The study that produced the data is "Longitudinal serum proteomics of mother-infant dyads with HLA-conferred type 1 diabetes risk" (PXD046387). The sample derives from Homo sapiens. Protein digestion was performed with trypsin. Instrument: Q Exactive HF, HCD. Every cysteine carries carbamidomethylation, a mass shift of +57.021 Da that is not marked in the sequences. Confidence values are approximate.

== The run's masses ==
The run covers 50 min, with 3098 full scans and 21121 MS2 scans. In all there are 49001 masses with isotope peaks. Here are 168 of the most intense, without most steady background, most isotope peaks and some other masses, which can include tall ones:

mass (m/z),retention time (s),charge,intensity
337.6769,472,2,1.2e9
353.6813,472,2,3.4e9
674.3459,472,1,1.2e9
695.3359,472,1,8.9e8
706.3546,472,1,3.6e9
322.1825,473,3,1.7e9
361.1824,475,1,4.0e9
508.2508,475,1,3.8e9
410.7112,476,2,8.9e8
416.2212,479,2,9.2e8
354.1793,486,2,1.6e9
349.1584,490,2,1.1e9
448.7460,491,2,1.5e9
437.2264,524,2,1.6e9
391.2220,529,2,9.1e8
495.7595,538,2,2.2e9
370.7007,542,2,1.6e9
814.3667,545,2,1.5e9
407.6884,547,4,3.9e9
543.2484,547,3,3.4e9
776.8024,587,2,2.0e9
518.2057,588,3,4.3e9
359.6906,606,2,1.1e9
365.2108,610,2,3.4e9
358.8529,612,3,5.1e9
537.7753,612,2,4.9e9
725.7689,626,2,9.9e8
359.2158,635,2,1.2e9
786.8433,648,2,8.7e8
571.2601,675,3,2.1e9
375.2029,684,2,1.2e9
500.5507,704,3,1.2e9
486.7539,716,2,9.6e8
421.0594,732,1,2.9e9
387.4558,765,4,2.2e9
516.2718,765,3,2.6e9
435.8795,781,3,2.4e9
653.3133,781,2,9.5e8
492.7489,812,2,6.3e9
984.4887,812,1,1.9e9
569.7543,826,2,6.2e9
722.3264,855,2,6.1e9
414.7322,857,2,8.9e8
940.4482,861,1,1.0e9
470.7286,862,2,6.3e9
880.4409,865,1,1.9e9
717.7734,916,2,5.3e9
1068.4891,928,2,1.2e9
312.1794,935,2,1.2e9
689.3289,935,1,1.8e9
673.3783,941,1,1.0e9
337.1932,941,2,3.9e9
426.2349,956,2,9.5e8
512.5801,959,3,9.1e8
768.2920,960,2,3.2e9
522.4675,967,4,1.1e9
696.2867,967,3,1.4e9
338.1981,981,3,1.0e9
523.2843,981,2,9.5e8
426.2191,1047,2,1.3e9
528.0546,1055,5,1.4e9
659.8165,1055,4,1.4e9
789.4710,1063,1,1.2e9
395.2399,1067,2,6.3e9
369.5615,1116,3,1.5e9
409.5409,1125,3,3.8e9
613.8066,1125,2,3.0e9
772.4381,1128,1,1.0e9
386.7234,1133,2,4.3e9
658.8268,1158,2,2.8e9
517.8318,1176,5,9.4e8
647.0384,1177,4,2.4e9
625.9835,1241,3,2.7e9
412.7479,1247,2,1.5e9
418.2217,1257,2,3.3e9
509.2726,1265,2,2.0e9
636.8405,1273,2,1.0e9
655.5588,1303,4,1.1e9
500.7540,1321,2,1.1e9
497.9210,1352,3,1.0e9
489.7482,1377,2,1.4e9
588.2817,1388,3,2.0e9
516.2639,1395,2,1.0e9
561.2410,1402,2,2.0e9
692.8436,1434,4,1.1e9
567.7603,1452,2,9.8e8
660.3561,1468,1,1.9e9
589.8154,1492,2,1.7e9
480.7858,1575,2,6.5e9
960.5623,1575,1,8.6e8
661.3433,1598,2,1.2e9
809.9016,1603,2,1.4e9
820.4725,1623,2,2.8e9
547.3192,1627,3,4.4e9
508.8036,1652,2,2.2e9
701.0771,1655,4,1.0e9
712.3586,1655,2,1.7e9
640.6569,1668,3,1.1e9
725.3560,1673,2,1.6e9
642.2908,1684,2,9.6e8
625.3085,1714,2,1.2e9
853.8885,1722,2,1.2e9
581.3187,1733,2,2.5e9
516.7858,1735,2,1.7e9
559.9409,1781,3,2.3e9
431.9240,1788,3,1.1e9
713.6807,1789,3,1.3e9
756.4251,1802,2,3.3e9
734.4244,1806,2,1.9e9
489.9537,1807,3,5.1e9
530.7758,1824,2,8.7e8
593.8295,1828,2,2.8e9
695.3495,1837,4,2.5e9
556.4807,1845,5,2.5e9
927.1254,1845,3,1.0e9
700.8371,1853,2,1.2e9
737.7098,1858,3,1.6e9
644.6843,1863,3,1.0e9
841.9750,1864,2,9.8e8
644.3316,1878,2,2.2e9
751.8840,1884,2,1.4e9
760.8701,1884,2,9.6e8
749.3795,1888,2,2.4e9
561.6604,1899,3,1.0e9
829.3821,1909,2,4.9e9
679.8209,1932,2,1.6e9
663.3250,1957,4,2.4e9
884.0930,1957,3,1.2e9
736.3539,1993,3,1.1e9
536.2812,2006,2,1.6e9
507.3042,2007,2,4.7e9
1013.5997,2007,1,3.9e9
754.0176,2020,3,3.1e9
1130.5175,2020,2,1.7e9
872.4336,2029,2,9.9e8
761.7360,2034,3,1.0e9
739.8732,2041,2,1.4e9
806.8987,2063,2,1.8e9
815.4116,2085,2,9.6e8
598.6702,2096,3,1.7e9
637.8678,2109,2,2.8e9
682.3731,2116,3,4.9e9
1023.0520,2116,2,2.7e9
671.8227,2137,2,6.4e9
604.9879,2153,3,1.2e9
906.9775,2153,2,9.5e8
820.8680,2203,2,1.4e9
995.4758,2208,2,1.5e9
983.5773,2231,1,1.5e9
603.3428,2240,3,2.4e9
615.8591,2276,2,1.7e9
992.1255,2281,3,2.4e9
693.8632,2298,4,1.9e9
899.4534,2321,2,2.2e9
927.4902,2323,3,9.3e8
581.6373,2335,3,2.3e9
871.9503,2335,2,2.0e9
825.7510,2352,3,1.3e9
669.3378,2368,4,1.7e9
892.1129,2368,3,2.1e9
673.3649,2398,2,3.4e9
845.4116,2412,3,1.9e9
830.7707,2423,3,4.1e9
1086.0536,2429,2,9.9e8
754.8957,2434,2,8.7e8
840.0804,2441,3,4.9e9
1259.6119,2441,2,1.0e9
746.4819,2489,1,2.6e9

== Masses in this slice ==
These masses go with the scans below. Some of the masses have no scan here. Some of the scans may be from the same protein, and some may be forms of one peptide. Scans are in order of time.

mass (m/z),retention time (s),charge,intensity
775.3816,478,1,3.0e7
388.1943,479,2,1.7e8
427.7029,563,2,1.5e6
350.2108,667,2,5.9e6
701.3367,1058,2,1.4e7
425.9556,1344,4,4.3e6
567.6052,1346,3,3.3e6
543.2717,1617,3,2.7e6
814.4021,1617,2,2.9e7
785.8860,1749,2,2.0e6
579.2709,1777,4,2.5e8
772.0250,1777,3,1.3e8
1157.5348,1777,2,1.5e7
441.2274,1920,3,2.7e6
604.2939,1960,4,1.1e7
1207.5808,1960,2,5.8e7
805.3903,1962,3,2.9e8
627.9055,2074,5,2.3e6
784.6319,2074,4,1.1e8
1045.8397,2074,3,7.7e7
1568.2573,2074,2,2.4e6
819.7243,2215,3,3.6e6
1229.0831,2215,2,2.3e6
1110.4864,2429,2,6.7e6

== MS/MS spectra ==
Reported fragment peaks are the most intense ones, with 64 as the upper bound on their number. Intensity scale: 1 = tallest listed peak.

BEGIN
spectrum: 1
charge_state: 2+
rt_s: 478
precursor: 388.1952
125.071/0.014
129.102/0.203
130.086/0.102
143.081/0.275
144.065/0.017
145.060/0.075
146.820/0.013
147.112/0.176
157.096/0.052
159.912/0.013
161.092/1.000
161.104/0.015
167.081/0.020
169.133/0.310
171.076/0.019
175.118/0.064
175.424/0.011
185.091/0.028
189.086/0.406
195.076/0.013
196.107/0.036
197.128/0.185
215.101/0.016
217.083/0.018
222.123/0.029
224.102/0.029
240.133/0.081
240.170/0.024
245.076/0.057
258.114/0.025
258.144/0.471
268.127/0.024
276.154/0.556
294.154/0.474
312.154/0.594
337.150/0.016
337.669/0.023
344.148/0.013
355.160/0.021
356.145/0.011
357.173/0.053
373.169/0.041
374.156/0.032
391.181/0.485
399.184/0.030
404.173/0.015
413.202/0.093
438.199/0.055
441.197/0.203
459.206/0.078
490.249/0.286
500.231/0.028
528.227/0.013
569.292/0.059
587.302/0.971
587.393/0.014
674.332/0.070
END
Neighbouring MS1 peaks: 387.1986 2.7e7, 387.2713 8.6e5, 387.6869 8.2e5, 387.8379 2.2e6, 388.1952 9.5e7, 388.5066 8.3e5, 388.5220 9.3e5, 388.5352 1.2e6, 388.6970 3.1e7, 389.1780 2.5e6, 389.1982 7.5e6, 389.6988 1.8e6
Likeliest peptide: TSPVDEK, 0.99
From: Angiotensinogen (AGT, P01019)
Peak assignments: y1-H2O (129.10), y1-NH3 (130.09), y1 (147.11), int. SP-CO (157.10), a2 (161.09), int. SP-H2O (167.08), int. PV-CO (169.13), b2-H2O (171.08), int. SP (185.09), b2 (189.09), int. PV (197.13), int. VD (215.10), int. DE-CO (217.08), int. DE (245.08), a3 (258.14), b3-H2O (268.13), y2 (276.15), y5^2 (294.15), int. PVD (312.15), y6^2 (337.67), y3-H2O (373.17), y3-NH3 (374.16), y3 (391.18), int. SPVD (399.18), int. PVDE (441.20), y4 (490.25), b5 (500.23), y5-H2O (569.29), y5 (587.30), y6 (674.33)

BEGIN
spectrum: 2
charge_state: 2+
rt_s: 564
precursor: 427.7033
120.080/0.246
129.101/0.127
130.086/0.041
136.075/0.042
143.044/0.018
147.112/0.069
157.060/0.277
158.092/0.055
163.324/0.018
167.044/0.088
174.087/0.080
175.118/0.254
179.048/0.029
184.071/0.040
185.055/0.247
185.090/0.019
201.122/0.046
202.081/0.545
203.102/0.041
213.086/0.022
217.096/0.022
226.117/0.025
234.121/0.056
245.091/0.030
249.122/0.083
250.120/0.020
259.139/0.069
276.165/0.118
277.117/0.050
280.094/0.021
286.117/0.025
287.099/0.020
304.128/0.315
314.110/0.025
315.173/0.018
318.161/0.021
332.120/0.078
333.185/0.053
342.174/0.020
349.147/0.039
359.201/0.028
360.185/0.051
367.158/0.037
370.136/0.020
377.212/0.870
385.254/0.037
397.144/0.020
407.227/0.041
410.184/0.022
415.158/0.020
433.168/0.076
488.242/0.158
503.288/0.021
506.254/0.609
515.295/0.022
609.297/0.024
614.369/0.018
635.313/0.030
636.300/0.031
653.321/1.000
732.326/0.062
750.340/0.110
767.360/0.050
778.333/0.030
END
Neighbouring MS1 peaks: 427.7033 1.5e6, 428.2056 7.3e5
Likeliest peptide: SNFETTR, 0.99
From: Multimerin-1 (MMRN1, Q13201)
Peak assignments: Imm-F (120.08), y1-NH3 (158.09), a2 (174.09), y1 (175.12), b2-H2O (184.07), b2-NH3 (185.06), int. TT-H2O (185.09), b2 (202.08), int. TT (203.10), int. FE-CO (249.12), y2-NH3 (259.14), y2 (276.17), int. FE (277.12), y5-H2O^2 (318.16), b3-NH3 (332.12), b3 (349.15), y3-H2O (359.20), y3-NH3 (360.19), y3 (377.21), y4-H2O (488.24), y4 (506.25), y5-H2O (635.31), y5-NH3 (636.30), y5 (653.32), y6-NH3 (750.34), y6 (767.36)

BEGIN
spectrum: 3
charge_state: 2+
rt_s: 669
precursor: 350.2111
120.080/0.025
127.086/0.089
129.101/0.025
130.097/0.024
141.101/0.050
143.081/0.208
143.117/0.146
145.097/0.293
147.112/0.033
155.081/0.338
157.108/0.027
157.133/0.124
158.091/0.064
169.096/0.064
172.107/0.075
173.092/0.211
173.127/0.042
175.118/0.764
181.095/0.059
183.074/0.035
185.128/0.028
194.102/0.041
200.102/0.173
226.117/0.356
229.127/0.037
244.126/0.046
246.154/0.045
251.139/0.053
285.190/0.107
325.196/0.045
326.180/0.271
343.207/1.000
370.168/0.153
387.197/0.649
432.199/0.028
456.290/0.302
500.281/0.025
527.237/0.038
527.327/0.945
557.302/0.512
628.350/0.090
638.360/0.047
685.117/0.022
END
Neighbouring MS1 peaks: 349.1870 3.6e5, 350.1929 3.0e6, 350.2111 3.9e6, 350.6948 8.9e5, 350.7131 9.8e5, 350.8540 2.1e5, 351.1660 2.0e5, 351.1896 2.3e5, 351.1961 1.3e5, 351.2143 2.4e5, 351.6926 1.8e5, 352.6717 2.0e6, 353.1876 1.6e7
Likeliest peptide: ATALPAR, 0.99
From: Pre-mRNA-splicing factor SYF1 (XAB2, Q9HCS7)
Peak assignments: int. PA-CO (141.10), a2 (145.10), b2-H2O (155.08), y1-H2O (157.11), int. AL-CO (157.13), y1-NH3 (158.09), int. PA (169.10), b2 (173.09), y1 (175.12), int. AL (185.13), b3-H2O (226.12), y2-NH3 (229.13), b3 (244.13), y2 (246.15), y3-H2O (325.20), y3-NH3 (326.18), y3 (343.21), y4 (456.29), y5 (527.33)

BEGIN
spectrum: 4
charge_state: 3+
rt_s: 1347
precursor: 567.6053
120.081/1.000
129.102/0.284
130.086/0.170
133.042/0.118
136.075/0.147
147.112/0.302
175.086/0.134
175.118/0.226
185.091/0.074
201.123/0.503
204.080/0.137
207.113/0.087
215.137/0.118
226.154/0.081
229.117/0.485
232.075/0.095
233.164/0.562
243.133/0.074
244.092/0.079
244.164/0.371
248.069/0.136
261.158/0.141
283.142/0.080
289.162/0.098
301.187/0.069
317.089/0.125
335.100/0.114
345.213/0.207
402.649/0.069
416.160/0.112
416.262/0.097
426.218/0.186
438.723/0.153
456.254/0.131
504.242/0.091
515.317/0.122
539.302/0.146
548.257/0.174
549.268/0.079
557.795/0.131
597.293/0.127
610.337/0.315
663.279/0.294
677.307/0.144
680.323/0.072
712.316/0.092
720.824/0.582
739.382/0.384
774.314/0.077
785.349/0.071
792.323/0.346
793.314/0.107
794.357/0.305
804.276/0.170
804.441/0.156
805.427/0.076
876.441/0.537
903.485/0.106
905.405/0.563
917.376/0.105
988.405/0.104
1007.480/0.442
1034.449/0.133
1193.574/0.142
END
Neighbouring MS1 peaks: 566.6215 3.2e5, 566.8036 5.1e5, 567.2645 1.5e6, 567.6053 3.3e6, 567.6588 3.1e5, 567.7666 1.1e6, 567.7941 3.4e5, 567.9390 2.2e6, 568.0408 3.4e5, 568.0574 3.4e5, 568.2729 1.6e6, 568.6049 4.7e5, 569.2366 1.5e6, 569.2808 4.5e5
Likeliest peptide: IFSCSVMHEALHNR, 0.99
From: Immunoglobulin heavy constant gamma 3 (IGHG3, P01860)
Peak assignments: Imm-F (120.08), Imm-C(cam) (133.04), y1 (175.12), a2 (233.16), int. SC (248.07), b2 (261.16), y2 (289.16), int. SCS-H2O (317.09), int. SCS (335.10), y3 (426.22), y7^2 (438.72), y8^2 (504.24), y4 (539.30), y10^2 (597.29), y5 (610.34), y11^2 (677.31), y12-NH3^2 (712.32), y12^2 (720.82), y6 (739.38), y13-H2O^2 (785.35), y13^2 (794.36), y7 (876.44), y8 (1007.48), y10 (1193.57)

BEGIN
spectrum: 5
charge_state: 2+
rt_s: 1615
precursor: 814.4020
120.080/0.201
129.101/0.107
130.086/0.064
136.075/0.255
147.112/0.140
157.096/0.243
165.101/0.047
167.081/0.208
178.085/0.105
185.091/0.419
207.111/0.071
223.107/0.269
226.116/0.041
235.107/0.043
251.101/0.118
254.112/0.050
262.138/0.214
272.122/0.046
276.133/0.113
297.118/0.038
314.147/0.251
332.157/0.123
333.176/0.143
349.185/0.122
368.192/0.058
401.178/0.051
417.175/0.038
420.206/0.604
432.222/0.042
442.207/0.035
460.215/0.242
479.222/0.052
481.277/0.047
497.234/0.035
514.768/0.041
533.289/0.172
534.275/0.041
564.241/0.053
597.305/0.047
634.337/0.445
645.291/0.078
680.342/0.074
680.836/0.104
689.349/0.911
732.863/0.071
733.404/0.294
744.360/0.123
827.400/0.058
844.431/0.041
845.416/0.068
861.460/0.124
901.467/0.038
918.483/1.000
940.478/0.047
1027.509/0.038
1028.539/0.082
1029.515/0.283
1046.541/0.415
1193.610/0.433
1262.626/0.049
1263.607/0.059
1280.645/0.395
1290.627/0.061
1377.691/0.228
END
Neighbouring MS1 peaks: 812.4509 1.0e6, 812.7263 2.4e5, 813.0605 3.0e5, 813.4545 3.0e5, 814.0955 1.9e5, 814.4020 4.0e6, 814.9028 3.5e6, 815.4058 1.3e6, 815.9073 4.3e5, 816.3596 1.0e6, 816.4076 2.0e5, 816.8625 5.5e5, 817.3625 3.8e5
Likeliest peptide: YSPSFQGQVTISADK, 0.99
From: Immunoglobulin heavy variable 5-51 (IGHV5-51, A0A0C4DH38)
Peak assignments: Imm-F (120.08), y1-H2O (129.10), y1-NH3 (130.09), Imm-Y (136.08), y1 (147.11), int. SP-CO (157.10), int. SP-H2O (167.08), int. SP (185.09), int. SF-CO (207.11), a2 (223.11), int. SF (235.11), b2 (251.10), int. SPS-H2O (254.11), y2 (262.14), int. SPS (272.12), int. FQ (276.13), int. PSF-H2O (314.15), int. PSF (332.16), y3 (333.18), b4-H2O (417.18), y4 (420.21), int. PSFQ (460.22), y10-H2O^2 (514.77), y5 (533.29), b5-H2O (564.24), y11^2 (597.31), y6 (634.34), int. PSFQGQ (645.29), y13-H2O^2 (680.34), y13-NH3^2 (680.84), y13^2 (689.35), y14^2 (732.86), y7 (733.40), y8-NH3 (844.43), y8 (861.46), y9 (918.48), y10-H2O (1028.54), y10-NH3 (1029.52), y10 (1046.54), y11 (1193.61), y12-H2O (1262.63), y12-NH3 (1263.61), y12 (1280.65), y13 (1377.69)

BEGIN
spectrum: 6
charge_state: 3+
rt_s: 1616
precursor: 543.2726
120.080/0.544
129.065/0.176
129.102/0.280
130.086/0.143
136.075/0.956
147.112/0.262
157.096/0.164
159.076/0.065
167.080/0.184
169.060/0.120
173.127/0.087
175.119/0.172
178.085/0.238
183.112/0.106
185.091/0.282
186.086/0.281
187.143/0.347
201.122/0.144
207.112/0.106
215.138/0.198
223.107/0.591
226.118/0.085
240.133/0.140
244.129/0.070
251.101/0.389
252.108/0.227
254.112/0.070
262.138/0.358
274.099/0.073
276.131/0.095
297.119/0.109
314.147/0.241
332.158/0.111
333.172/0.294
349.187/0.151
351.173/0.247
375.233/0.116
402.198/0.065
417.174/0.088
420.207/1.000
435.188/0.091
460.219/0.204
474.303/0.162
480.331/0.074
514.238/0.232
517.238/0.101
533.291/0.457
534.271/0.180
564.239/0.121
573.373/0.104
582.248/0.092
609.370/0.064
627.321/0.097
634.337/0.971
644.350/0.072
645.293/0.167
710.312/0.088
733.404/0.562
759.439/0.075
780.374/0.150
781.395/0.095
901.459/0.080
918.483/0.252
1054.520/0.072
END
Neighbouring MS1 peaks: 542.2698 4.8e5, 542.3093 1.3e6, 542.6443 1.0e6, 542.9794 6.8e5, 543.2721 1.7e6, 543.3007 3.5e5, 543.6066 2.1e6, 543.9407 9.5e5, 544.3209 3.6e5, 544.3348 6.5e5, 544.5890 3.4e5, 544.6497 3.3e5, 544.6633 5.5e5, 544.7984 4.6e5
The same neutral mass as scan 5, at another charge and at about the same time. Shared peaks include scan 5's y1, y2, y3, y4, y5, y6, y7 and y9.
Likeliest peptide: YSPSFQGQVTISADK, 0.99
From: Immunoglobulin heavy variable 5-51 (IGHV5-51, A0A0C4DH38)
Peak assignments: Imm-F (120.08), y1-H2O (129.10), y1-NH3 (130.09), Imm-Y (136.08), y1 (147.11), int. SP-CO (157.10), int. SA (159.08), int. SP-H2O (167.08), int. VT-CO (173.13), int. VT-H2O (183.11), int. SP (185.09), int. QG (186.09), int. TI-CO (187.14), int. VT (201.12), int. TI (215.14), a2 (223.11), y2-H2O (244.13), b2 (251.10), y2 (262.14), int. FQ (276.13), int. QGQ (314.15), int. PSF (332.16), y3 (333.17), y4-H2O (402.20), b4-H2O (417.17), y4 (420.21), b4 (435.19), int. PSFQ (460.22), int. PSFQG (517.24), y5 (533.29), b5-H2O (564.24), b5 (582.25), y6 (634.34), int. PSFQGQ (645.29), b6 (710.31), y7 (733.40), y9-NH3 (901.46), y9 (918.48)
Probable second peptide in the scan: RIPIEDGSGEVVLSR, charge 3, m/z 542.97; its peaks: y1 (175.12), y3 (375.23), y4 (474.30), y5 (573.37), b5 (609.37)

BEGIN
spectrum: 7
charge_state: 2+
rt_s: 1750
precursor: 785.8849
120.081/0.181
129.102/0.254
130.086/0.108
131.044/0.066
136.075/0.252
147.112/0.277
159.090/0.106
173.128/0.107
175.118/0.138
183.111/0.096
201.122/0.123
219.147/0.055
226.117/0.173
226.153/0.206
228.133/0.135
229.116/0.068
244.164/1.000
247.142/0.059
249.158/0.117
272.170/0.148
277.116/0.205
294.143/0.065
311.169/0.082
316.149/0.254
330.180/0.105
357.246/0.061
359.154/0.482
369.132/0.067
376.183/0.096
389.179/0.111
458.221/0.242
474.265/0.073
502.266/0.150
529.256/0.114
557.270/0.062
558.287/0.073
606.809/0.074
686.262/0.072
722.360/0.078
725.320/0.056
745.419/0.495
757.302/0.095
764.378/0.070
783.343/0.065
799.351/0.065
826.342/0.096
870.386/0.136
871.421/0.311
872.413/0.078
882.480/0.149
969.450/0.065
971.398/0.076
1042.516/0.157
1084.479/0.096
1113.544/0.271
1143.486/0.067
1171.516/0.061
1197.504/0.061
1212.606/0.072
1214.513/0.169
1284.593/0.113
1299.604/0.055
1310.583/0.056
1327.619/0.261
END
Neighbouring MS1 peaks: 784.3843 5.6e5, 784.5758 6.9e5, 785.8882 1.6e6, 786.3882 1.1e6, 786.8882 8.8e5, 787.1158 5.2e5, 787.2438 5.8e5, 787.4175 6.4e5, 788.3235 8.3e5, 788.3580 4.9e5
Likeliest peptide: (carb)-SIDVACHPGYALPK, 0.70
From: Complement factor H (CFH, P08603), if the peptide is right
Peak assignments: y1-H2O (129.10), y1-NH3 (130.09), b1 (131.04), Imm-Y (136.08), y1 (147.11), int. ID-CO (201.12), b2-H2O (226.12), y2-H2O (226.15), int. ID (229.12), y2 (244.16), y3 (357.25), b3 (359.15), int. ACH (369.13), int. PGYA (389.18), b4 (458.22), int. PGYAL (502.27), b5 (529.26), y10^2 (557.27), y11^2 (606.81), y7 (745.42), b7 (826.34), y8 (882.48), y9 (1042.52), y10 (1113.54), b10 (1143.49), y11 (1212.61), b11 (1214.51), a12 (1299.60), b12 (1327.62)

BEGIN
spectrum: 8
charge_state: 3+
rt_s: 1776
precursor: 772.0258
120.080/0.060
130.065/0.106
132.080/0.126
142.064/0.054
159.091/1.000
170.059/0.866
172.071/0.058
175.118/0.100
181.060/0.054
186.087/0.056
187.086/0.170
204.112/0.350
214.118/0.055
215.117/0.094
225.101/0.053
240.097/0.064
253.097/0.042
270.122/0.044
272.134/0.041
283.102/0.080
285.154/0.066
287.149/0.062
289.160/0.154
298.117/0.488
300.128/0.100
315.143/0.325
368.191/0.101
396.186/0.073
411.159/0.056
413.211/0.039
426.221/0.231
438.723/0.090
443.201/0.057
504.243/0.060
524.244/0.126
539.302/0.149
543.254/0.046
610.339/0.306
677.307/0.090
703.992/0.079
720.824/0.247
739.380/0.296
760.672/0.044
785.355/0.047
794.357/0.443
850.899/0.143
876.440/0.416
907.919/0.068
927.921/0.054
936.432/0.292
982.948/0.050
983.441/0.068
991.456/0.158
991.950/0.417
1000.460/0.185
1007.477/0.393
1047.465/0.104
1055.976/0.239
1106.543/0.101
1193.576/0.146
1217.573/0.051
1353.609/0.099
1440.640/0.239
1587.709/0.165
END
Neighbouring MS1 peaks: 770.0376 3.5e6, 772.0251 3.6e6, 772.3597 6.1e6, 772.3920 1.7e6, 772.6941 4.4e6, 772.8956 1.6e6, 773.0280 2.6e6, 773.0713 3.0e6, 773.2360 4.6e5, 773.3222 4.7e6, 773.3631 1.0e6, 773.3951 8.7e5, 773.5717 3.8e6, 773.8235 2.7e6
Relative to scan 4, the neutral mass is about 613.26 Da heavier. Shared peaks include scan 4's y7, y7^2, y8, y8^2, y10, y11^2, y12^2 and y13^2.
Likeliest peptide: WQQGNIFSCSVMHEALHNR, 0.99
From: Immunoglobulin heavy constant gamma 3 (IGHG3, P01860)
Peak assignments: Imm-F (120.08), Imm-W (159.09), int. GN (172.07), y1 (175.12), int. QG (186.09), y2-NH3 (272.13), int. GNI (285.15), a2 (287.15), y2 (289.16), b2-NH3 (298.12), int. QGN (300.13), b2 (315.14), int. QGNI (413.21), y3 (426.22), y7^2 (438.72), b3 (443.20), y8^2 (504.24), y4 (539.30), y5 (610.34), y11^2 (677.31), y12^2 (720.82), y6 (739.38), y13-H2O^2 (785.36), y13^2 (794.36), y14^2 (850.90), y7 (876.44), y15^2 (907.92), y16-NH3^2 (927.92), y16^2 (936.43), y17-H2O^2 (991.46), y17-NH3^2 (991.95), y17^2 (1000.46), y8 (1007.48), y18-NH3^2 (1055.98), y9 (1106.54), y10 (1193.58), y11 (1353.61), y12 (1440.64), y13 (1587.71)

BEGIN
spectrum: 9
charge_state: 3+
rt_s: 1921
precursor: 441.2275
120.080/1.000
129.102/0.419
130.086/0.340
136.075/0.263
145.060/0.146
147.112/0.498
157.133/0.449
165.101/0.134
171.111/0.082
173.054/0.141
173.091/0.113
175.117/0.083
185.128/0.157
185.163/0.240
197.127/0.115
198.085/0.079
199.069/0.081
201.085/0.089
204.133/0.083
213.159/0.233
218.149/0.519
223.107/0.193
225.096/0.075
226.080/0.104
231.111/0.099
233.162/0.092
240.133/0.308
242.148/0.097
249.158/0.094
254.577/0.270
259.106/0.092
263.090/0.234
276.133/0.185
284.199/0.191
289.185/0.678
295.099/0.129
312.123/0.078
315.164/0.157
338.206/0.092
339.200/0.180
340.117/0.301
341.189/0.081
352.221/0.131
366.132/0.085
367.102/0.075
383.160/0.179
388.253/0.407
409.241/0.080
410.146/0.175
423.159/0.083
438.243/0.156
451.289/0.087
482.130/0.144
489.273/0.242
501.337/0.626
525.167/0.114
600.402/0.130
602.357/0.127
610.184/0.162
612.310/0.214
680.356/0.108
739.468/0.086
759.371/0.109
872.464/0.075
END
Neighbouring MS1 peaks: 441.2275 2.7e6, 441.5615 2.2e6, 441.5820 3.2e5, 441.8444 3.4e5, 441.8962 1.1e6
Likeliest peptide: ALQDQLVLVAAK with an iron(III) ion in place of three protons (+52.911 Da); the site is not settled, 0.90
From: Angiotensinogen (AGT, P01019)
Peak assignments: y1-H2O (129.10), y1-NH3 (130.09), y1 (147.11), a2 (157.13), b2 (185.13), y2 (218.15), int. VAA (242.15), y3 (289.19), y4 (388.25), y5 (501.34), y6 (600.40)

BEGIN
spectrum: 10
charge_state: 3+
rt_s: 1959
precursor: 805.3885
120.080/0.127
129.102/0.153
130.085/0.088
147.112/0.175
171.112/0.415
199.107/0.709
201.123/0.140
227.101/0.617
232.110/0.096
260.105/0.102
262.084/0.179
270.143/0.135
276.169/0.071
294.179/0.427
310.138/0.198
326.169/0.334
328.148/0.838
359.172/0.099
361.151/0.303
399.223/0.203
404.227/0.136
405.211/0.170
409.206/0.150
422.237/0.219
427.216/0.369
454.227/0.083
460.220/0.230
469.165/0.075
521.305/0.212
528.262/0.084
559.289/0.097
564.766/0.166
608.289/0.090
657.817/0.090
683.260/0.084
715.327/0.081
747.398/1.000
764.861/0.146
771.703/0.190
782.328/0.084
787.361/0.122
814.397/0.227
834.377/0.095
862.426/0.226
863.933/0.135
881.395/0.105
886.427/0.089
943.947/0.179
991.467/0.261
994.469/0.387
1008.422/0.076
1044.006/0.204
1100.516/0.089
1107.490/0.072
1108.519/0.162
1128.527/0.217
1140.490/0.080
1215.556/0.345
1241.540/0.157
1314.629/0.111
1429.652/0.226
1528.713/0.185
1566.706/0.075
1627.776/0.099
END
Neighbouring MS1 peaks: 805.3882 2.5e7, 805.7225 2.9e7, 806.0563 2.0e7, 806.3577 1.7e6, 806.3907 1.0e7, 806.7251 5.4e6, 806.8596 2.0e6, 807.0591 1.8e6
Likeliest peptide: TPEVTCVVVDVSHEDPEVQFK, 0.99
From: Immunoglobulin heavy constant gamma 3 (IGHG3, P01860)
Peak assignments: Imm-F (120.08), y1-H2O (129.10), y1-NH3 (130.09), y1 (147.11), a2 (171.11), b2 (199.11), int. VT (201.12), int. PE (227.10), int. CV-CO (232.11), int. CV (260.11), int. TC (262.08), y2-H2O (276.17), y2 (294.18), b3-H2O (310.14), int. PEV (326.17), b3 (328.15), int. CVV (359.17), int. VTC (361.15), a4 (399.22), y3-H2O (404.23), y3-NH3 (405.21), b4-H2O (409.21), y3 (422.24), b4 (427.22), int. PEVQ (454.23), int. VTCV (460.22), int. SHED (469.17), y4 (521.31), b5 (528.26), y9^2 (564.77), y11^2 (657.82), y12^2 (715.33), y6 (747.40), y13^2 (764.86), y20^3 (771.70), b7 (787.36), y14^2 (814.40), b15^2 (834.38), y7 (862.43), y15^2 (863.93), b8 (886.43), y16^2 (943.95), y8 (991.47), y17^2 (994.47), y18^2 (1044.01), b10 (1100.52), y19^2 (1108.52), y9 (1128.53), y10 (1215.56), y11 (1314.63), y12 (1429.65), y13 (1528.71), y14 (1627.78)

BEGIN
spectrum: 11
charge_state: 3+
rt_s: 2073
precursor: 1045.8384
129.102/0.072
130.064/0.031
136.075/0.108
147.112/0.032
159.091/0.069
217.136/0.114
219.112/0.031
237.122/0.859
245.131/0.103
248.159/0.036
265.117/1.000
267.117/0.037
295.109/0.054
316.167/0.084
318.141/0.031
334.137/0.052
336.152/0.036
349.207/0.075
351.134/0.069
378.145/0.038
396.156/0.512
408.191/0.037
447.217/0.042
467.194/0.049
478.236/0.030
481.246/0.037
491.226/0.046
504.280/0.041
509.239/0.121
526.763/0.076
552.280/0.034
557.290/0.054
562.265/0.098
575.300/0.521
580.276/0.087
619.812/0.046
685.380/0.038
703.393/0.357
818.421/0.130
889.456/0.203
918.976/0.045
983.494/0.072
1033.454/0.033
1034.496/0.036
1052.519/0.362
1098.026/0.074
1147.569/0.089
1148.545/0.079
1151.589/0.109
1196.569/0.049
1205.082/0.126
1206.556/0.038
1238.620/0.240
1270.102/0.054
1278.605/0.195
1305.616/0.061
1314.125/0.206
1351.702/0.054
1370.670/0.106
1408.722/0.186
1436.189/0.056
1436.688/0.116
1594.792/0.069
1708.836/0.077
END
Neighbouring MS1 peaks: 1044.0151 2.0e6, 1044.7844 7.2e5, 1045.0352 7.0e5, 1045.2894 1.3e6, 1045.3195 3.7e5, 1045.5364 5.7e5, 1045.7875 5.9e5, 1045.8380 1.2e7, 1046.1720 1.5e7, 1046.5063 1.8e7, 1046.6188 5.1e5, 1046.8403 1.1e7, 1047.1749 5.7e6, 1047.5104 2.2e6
Likeliest peptide: TYMLAFDVNDEKNWGLSVYADKPETTK, 0.99
From: Alpha-1-acid glycoprotein 1 (ORM1, P02763)
Peak assignments: y1-H2O (129.10), Imm-Y (136.08), y1 (147.11), Imm-W (159.09), int. ML-CO (217.14), int. AF (219.11), a2 (237.12), int. ML (245.13), y2 (248.16), b2 (265.12), int. YM-CO (267.12), int. YM (295.11), int. MLA (316.17), int. AFD (334.14), y3 (349.21), b3-H2O (378.15), b3 (396.16), int. YML (408.19), int. LAFD (447.22), a4 (481.25), b4-H2O (491.23), b4 (509.24), y9^2 (526.76), a5 (552.28), y5-H2O (557.29), b5-H2O (562.27), y5 (575.30), b5 (580.28), y11^2 (619.81), y6-H2O (685.38), y6 (703.39), y7 (818.42), y8 (889.46), y16^2 (918.98), y17^2 (983.49), y9 (1052.52), y19^2 (1098.03), y20^2 (1147.57), y10 (1151.59), y21-NH3^2 (1196.57), y21^2 (1205.08), y11 (1238.62), y22-NH3^2 (1270.10), y22^2 (1278.61), y23-NH3^2 (1305.62), y23^2 (1314.13), y12 (1351.70), y24^2 (1370.67), y13 (1408.72), y25^2 (1436.19), y25^2 isotope (1436.69), y14 (1594.79), y15 (1708.84)

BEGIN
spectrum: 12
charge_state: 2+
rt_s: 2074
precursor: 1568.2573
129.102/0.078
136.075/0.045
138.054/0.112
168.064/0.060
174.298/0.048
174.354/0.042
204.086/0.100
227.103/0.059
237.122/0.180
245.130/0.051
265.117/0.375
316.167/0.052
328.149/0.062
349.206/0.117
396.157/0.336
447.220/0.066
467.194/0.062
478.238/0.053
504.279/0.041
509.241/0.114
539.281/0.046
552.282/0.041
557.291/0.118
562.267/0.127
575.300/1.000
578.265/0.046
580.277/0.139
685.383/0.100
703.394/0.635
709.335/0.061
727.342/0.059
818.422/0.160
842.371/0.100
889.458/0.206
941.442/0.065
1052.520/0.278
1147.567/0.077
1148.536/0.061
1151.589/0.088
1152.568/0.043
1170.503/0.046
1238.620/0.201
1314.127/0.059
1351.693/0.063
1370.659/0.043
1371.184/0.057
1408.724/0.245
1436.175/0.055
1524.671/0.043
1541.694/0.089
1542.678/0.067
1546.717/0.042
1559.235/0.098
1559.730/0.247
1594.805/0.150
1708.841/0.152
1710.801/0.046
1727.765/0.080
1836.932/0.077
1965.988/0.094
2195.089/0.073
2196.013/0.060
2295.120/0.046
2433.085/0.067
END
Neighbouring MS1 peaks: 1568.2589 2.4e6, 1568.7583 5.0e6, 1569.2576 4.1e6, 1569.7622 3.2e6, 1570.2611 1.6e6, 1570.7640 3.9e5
The same neutral mass as scan 11, at another charge and at about the same time. Shared peaks include scan 11's y11, y12, y13, y14, y15, y20^2, y23^2 and y24^2.
Likeliest peptide: TYMLAFDVNDEKNWGLSVYADKPETTK, 0.99
From: Alpha-1-acid glycoprotein 1 (ORM1, P02763)
Peak assignments: y1-H2O (129.10), Imm-Y (136.08), int. PE (227.10), a2 (237.12), int. ML (245.13), b2 (265.12), int. MLA (316.17), int. PET (328.15), y3 (349.21), b3 (396.16), int. LAFD (447.22), b4 (509.24), a5 (552.28), y5-H2O (557.29), b5-H2O (562.27), y5 (575.30), b5 (580.28), y6-H2O (685.38), y6 (703.39), b6-H2O (709.34), b6 (727.34), y7 (818.42), b7 (842.37), y8 (889.46), b8 (941.44), y9 (1052.52), y20^2 (1147.57), y10 (1151.59), b10 (1170.50), y11 (1238.62), y23^2 (1314.13), y12 (1351.69), y24^2 (1370.66), y13 (1408.72), b13-NH3 (1524.67), b13 (1541.69), prec-H2O^2 (1559.24), prec-NH3^2 (1559.73), y14 (1594.81), y15 (1708.84), b14 (1727.77), y16 (1836.93), y17 (1965.99), b21 (2433.09)

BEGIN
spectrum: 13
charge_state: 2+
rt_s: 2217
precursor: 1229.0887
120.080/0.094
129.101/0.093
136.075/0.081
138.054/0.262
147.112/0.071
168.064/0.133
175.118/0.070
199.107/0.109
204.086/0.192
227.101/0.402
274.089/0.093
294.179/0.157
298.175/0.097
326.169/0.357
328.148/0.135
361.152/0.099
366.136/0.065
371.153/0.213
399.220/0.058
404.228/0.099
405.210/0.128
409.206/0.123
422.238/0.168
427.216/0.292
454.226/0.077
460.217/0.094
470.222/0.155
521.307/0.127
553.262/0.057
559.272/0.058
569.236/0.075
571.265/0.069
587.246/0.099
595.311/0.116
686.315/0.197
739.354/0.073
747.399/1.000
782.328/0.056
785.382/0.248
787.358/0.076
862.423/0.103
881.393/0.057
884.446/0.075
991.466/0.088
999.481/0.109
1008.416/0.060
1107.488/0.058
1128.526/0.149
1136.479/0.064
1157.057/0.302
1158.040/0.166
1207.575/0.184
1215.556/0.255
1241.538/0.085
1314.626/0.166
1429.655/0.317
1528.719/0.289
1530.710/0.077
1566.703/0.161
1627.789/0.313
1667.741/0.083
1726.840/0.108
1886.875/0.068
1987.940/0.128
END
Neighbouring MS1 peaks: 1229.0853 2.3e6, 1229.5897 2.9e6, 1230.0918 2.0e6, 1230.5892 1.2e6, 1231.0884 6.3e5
Against scan 10, this peptide measures about 43.02 Da heavier. The peaks in common include scan 10's y7, y8, y9, y10, y11, y12, y13 and y14.
Likeliest peptide: (carb)-TPEVTCVVVDVSHEDPEVQFK, 0.85
From: Immunoglobulin heavy constant gamma 3 (IGHG3, P01860)
Peak assignments: Imm-F (120.08), y1-H2O (129.10), y1 (147.11), int. PE-CO (199.11), int. PE (227.10), y2 (294.18), int. PEV (326.17), int. VTC (361.15), b3 (371.15), y3-H2O (404.23), y3-NH3 (405.21), y3 (422.24), int. PEVT (427.22), int. PEVQ (454.23), int. VTCV (460.22), b4 (470.22), y4 (521.31), b5-H2O (553.26), b5 (571.27), int. PEVTC (587.25), int. PEVTCV (686.32), y6 (747.40), y7 (862.42), y8 (991.47), y9 (1128.53), y20^2 (1157.06), y10 (1215.56), y11 (1314.63), y12 (1429.66), y13 (1528.72), y14 (1627.79), y15 (1726.84), y16 (1886.88), y17 (1987.94)

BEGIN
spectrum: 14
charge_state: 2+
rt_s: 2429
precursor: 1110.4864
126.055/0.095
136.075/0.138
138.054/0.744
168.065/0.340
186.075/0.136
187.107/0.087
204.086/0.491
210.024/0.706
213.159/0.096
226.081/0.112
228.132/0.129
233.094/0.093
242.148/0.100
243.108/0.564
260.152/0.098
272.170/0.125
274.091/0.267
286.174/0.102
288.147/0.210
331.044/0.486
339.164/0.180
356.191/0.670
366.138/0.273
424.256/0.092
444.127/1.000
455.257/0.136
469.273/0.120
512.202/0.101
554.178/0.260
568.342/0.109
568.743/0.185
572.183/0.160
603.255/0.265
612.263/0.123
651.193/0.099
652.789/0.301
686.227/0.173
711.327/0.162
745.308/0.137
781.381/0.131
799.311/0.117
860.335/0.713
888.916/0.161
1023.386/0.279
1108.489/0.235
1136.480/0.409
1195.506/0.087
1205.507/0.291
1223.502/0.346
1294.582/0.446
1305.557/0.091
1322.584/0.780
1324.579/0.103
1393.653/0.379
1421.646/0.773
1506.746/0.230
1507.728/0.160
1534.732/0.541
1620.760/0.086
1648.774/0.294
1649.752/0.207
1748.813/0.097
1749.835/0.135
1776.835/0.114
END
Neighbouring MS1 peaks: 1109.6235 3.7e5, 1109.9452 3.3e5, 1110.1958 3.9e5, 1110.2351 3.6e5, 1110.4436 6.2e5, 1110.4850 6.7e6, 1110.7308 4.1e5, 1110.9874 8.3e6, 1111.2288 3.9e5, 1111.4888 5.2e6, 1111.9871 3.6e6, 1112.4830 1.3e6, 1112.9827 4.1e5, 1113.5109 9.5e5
Likeliest peptide: no reliable match

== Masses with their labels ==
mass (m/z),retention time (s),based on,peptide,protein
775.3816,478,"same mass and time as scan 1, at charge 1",TSPVDEK,AGT
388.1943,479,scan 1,TSPVDEK,AGT
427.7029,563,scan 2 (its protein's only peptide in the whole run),SNFETTR,MMRN1 (rests on one peptide)
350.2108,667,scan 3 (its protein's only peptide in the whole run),ATALPAR,XAB2 (rests on one peptide)
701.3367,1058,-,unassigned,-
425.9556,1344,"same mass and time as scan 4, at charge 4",IFSCSVMHEALHNR,IGHG3
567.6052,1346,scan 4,IFSCSVMHEALHNR,IGHG3
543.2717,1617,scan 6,YSPSFQGQVTISADK,IGHV5-51
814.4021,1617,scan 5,YSPSFQGQVTISADK,IGHV5-51
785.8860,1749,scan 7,(carb)-SIDVACHPGYALPK (uncertain),"CFH, if the peptide is right"
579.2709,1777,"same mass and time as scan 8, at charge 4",WQQGNIFSCSVMHEALHNR,IGHG3
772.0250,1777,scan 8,WQQGNIFSCSVMHEALHNR,IGHG3
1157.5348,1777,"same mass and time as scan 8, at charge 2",WQQGNIFSCSVMHEALHNR,IGHG3
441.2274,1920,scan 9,"ALQDQLVLVAAK plus an iron(III) ion in place of three protons (+52.911 Da), site not determined",AGT
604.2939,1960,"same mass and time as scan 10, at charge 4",TPEVTCVVVDVSHEDPEVQFK,IGHG3
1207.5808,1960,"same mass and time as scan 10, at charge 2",TPEVTCVVVDVSHEDPEVQFK,IGHG3
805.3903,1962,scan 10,TPEVTCVVVDVSHEDPEVQFK,IGHG3
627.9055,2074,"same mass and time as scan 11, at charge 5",TYMLAFDVNDEKNWGLSVYADKPETTK,ORM1
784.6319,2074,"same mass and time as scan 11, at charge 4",TYMLAFDVNDEKNWGLSVYADKPETTK,ORM1
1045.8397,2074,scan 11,TYMLAFDVNDEKNWGLSVYADKPETTK,ORM1
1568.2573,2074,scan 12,TYMLAFDVNDEKNWGLSVYADKPETTK,ORM1
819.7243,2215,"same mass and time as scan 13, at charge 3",(carb)-TPEVTCVVVDVSHEDPEVQFK,IGHG3
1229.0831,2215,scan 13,(carb)-TPEVTCVVVDVSHEDPEVQFK,IGHG3
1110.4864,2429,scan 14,unassigned,-

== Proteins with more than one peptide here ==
- Scans 1 and 9: 2 peptides of Angiotensinogen (AGT, P01019). These scans cover residues 67-85 of its 476 residues.
- Scans 4, 8, 10 and 13: 3 peptides of Immunoglobulin heavy constant gamma 3 (IGHG3, P01860). These scans cover residues 186-206 and 347-365 of its 446 residues.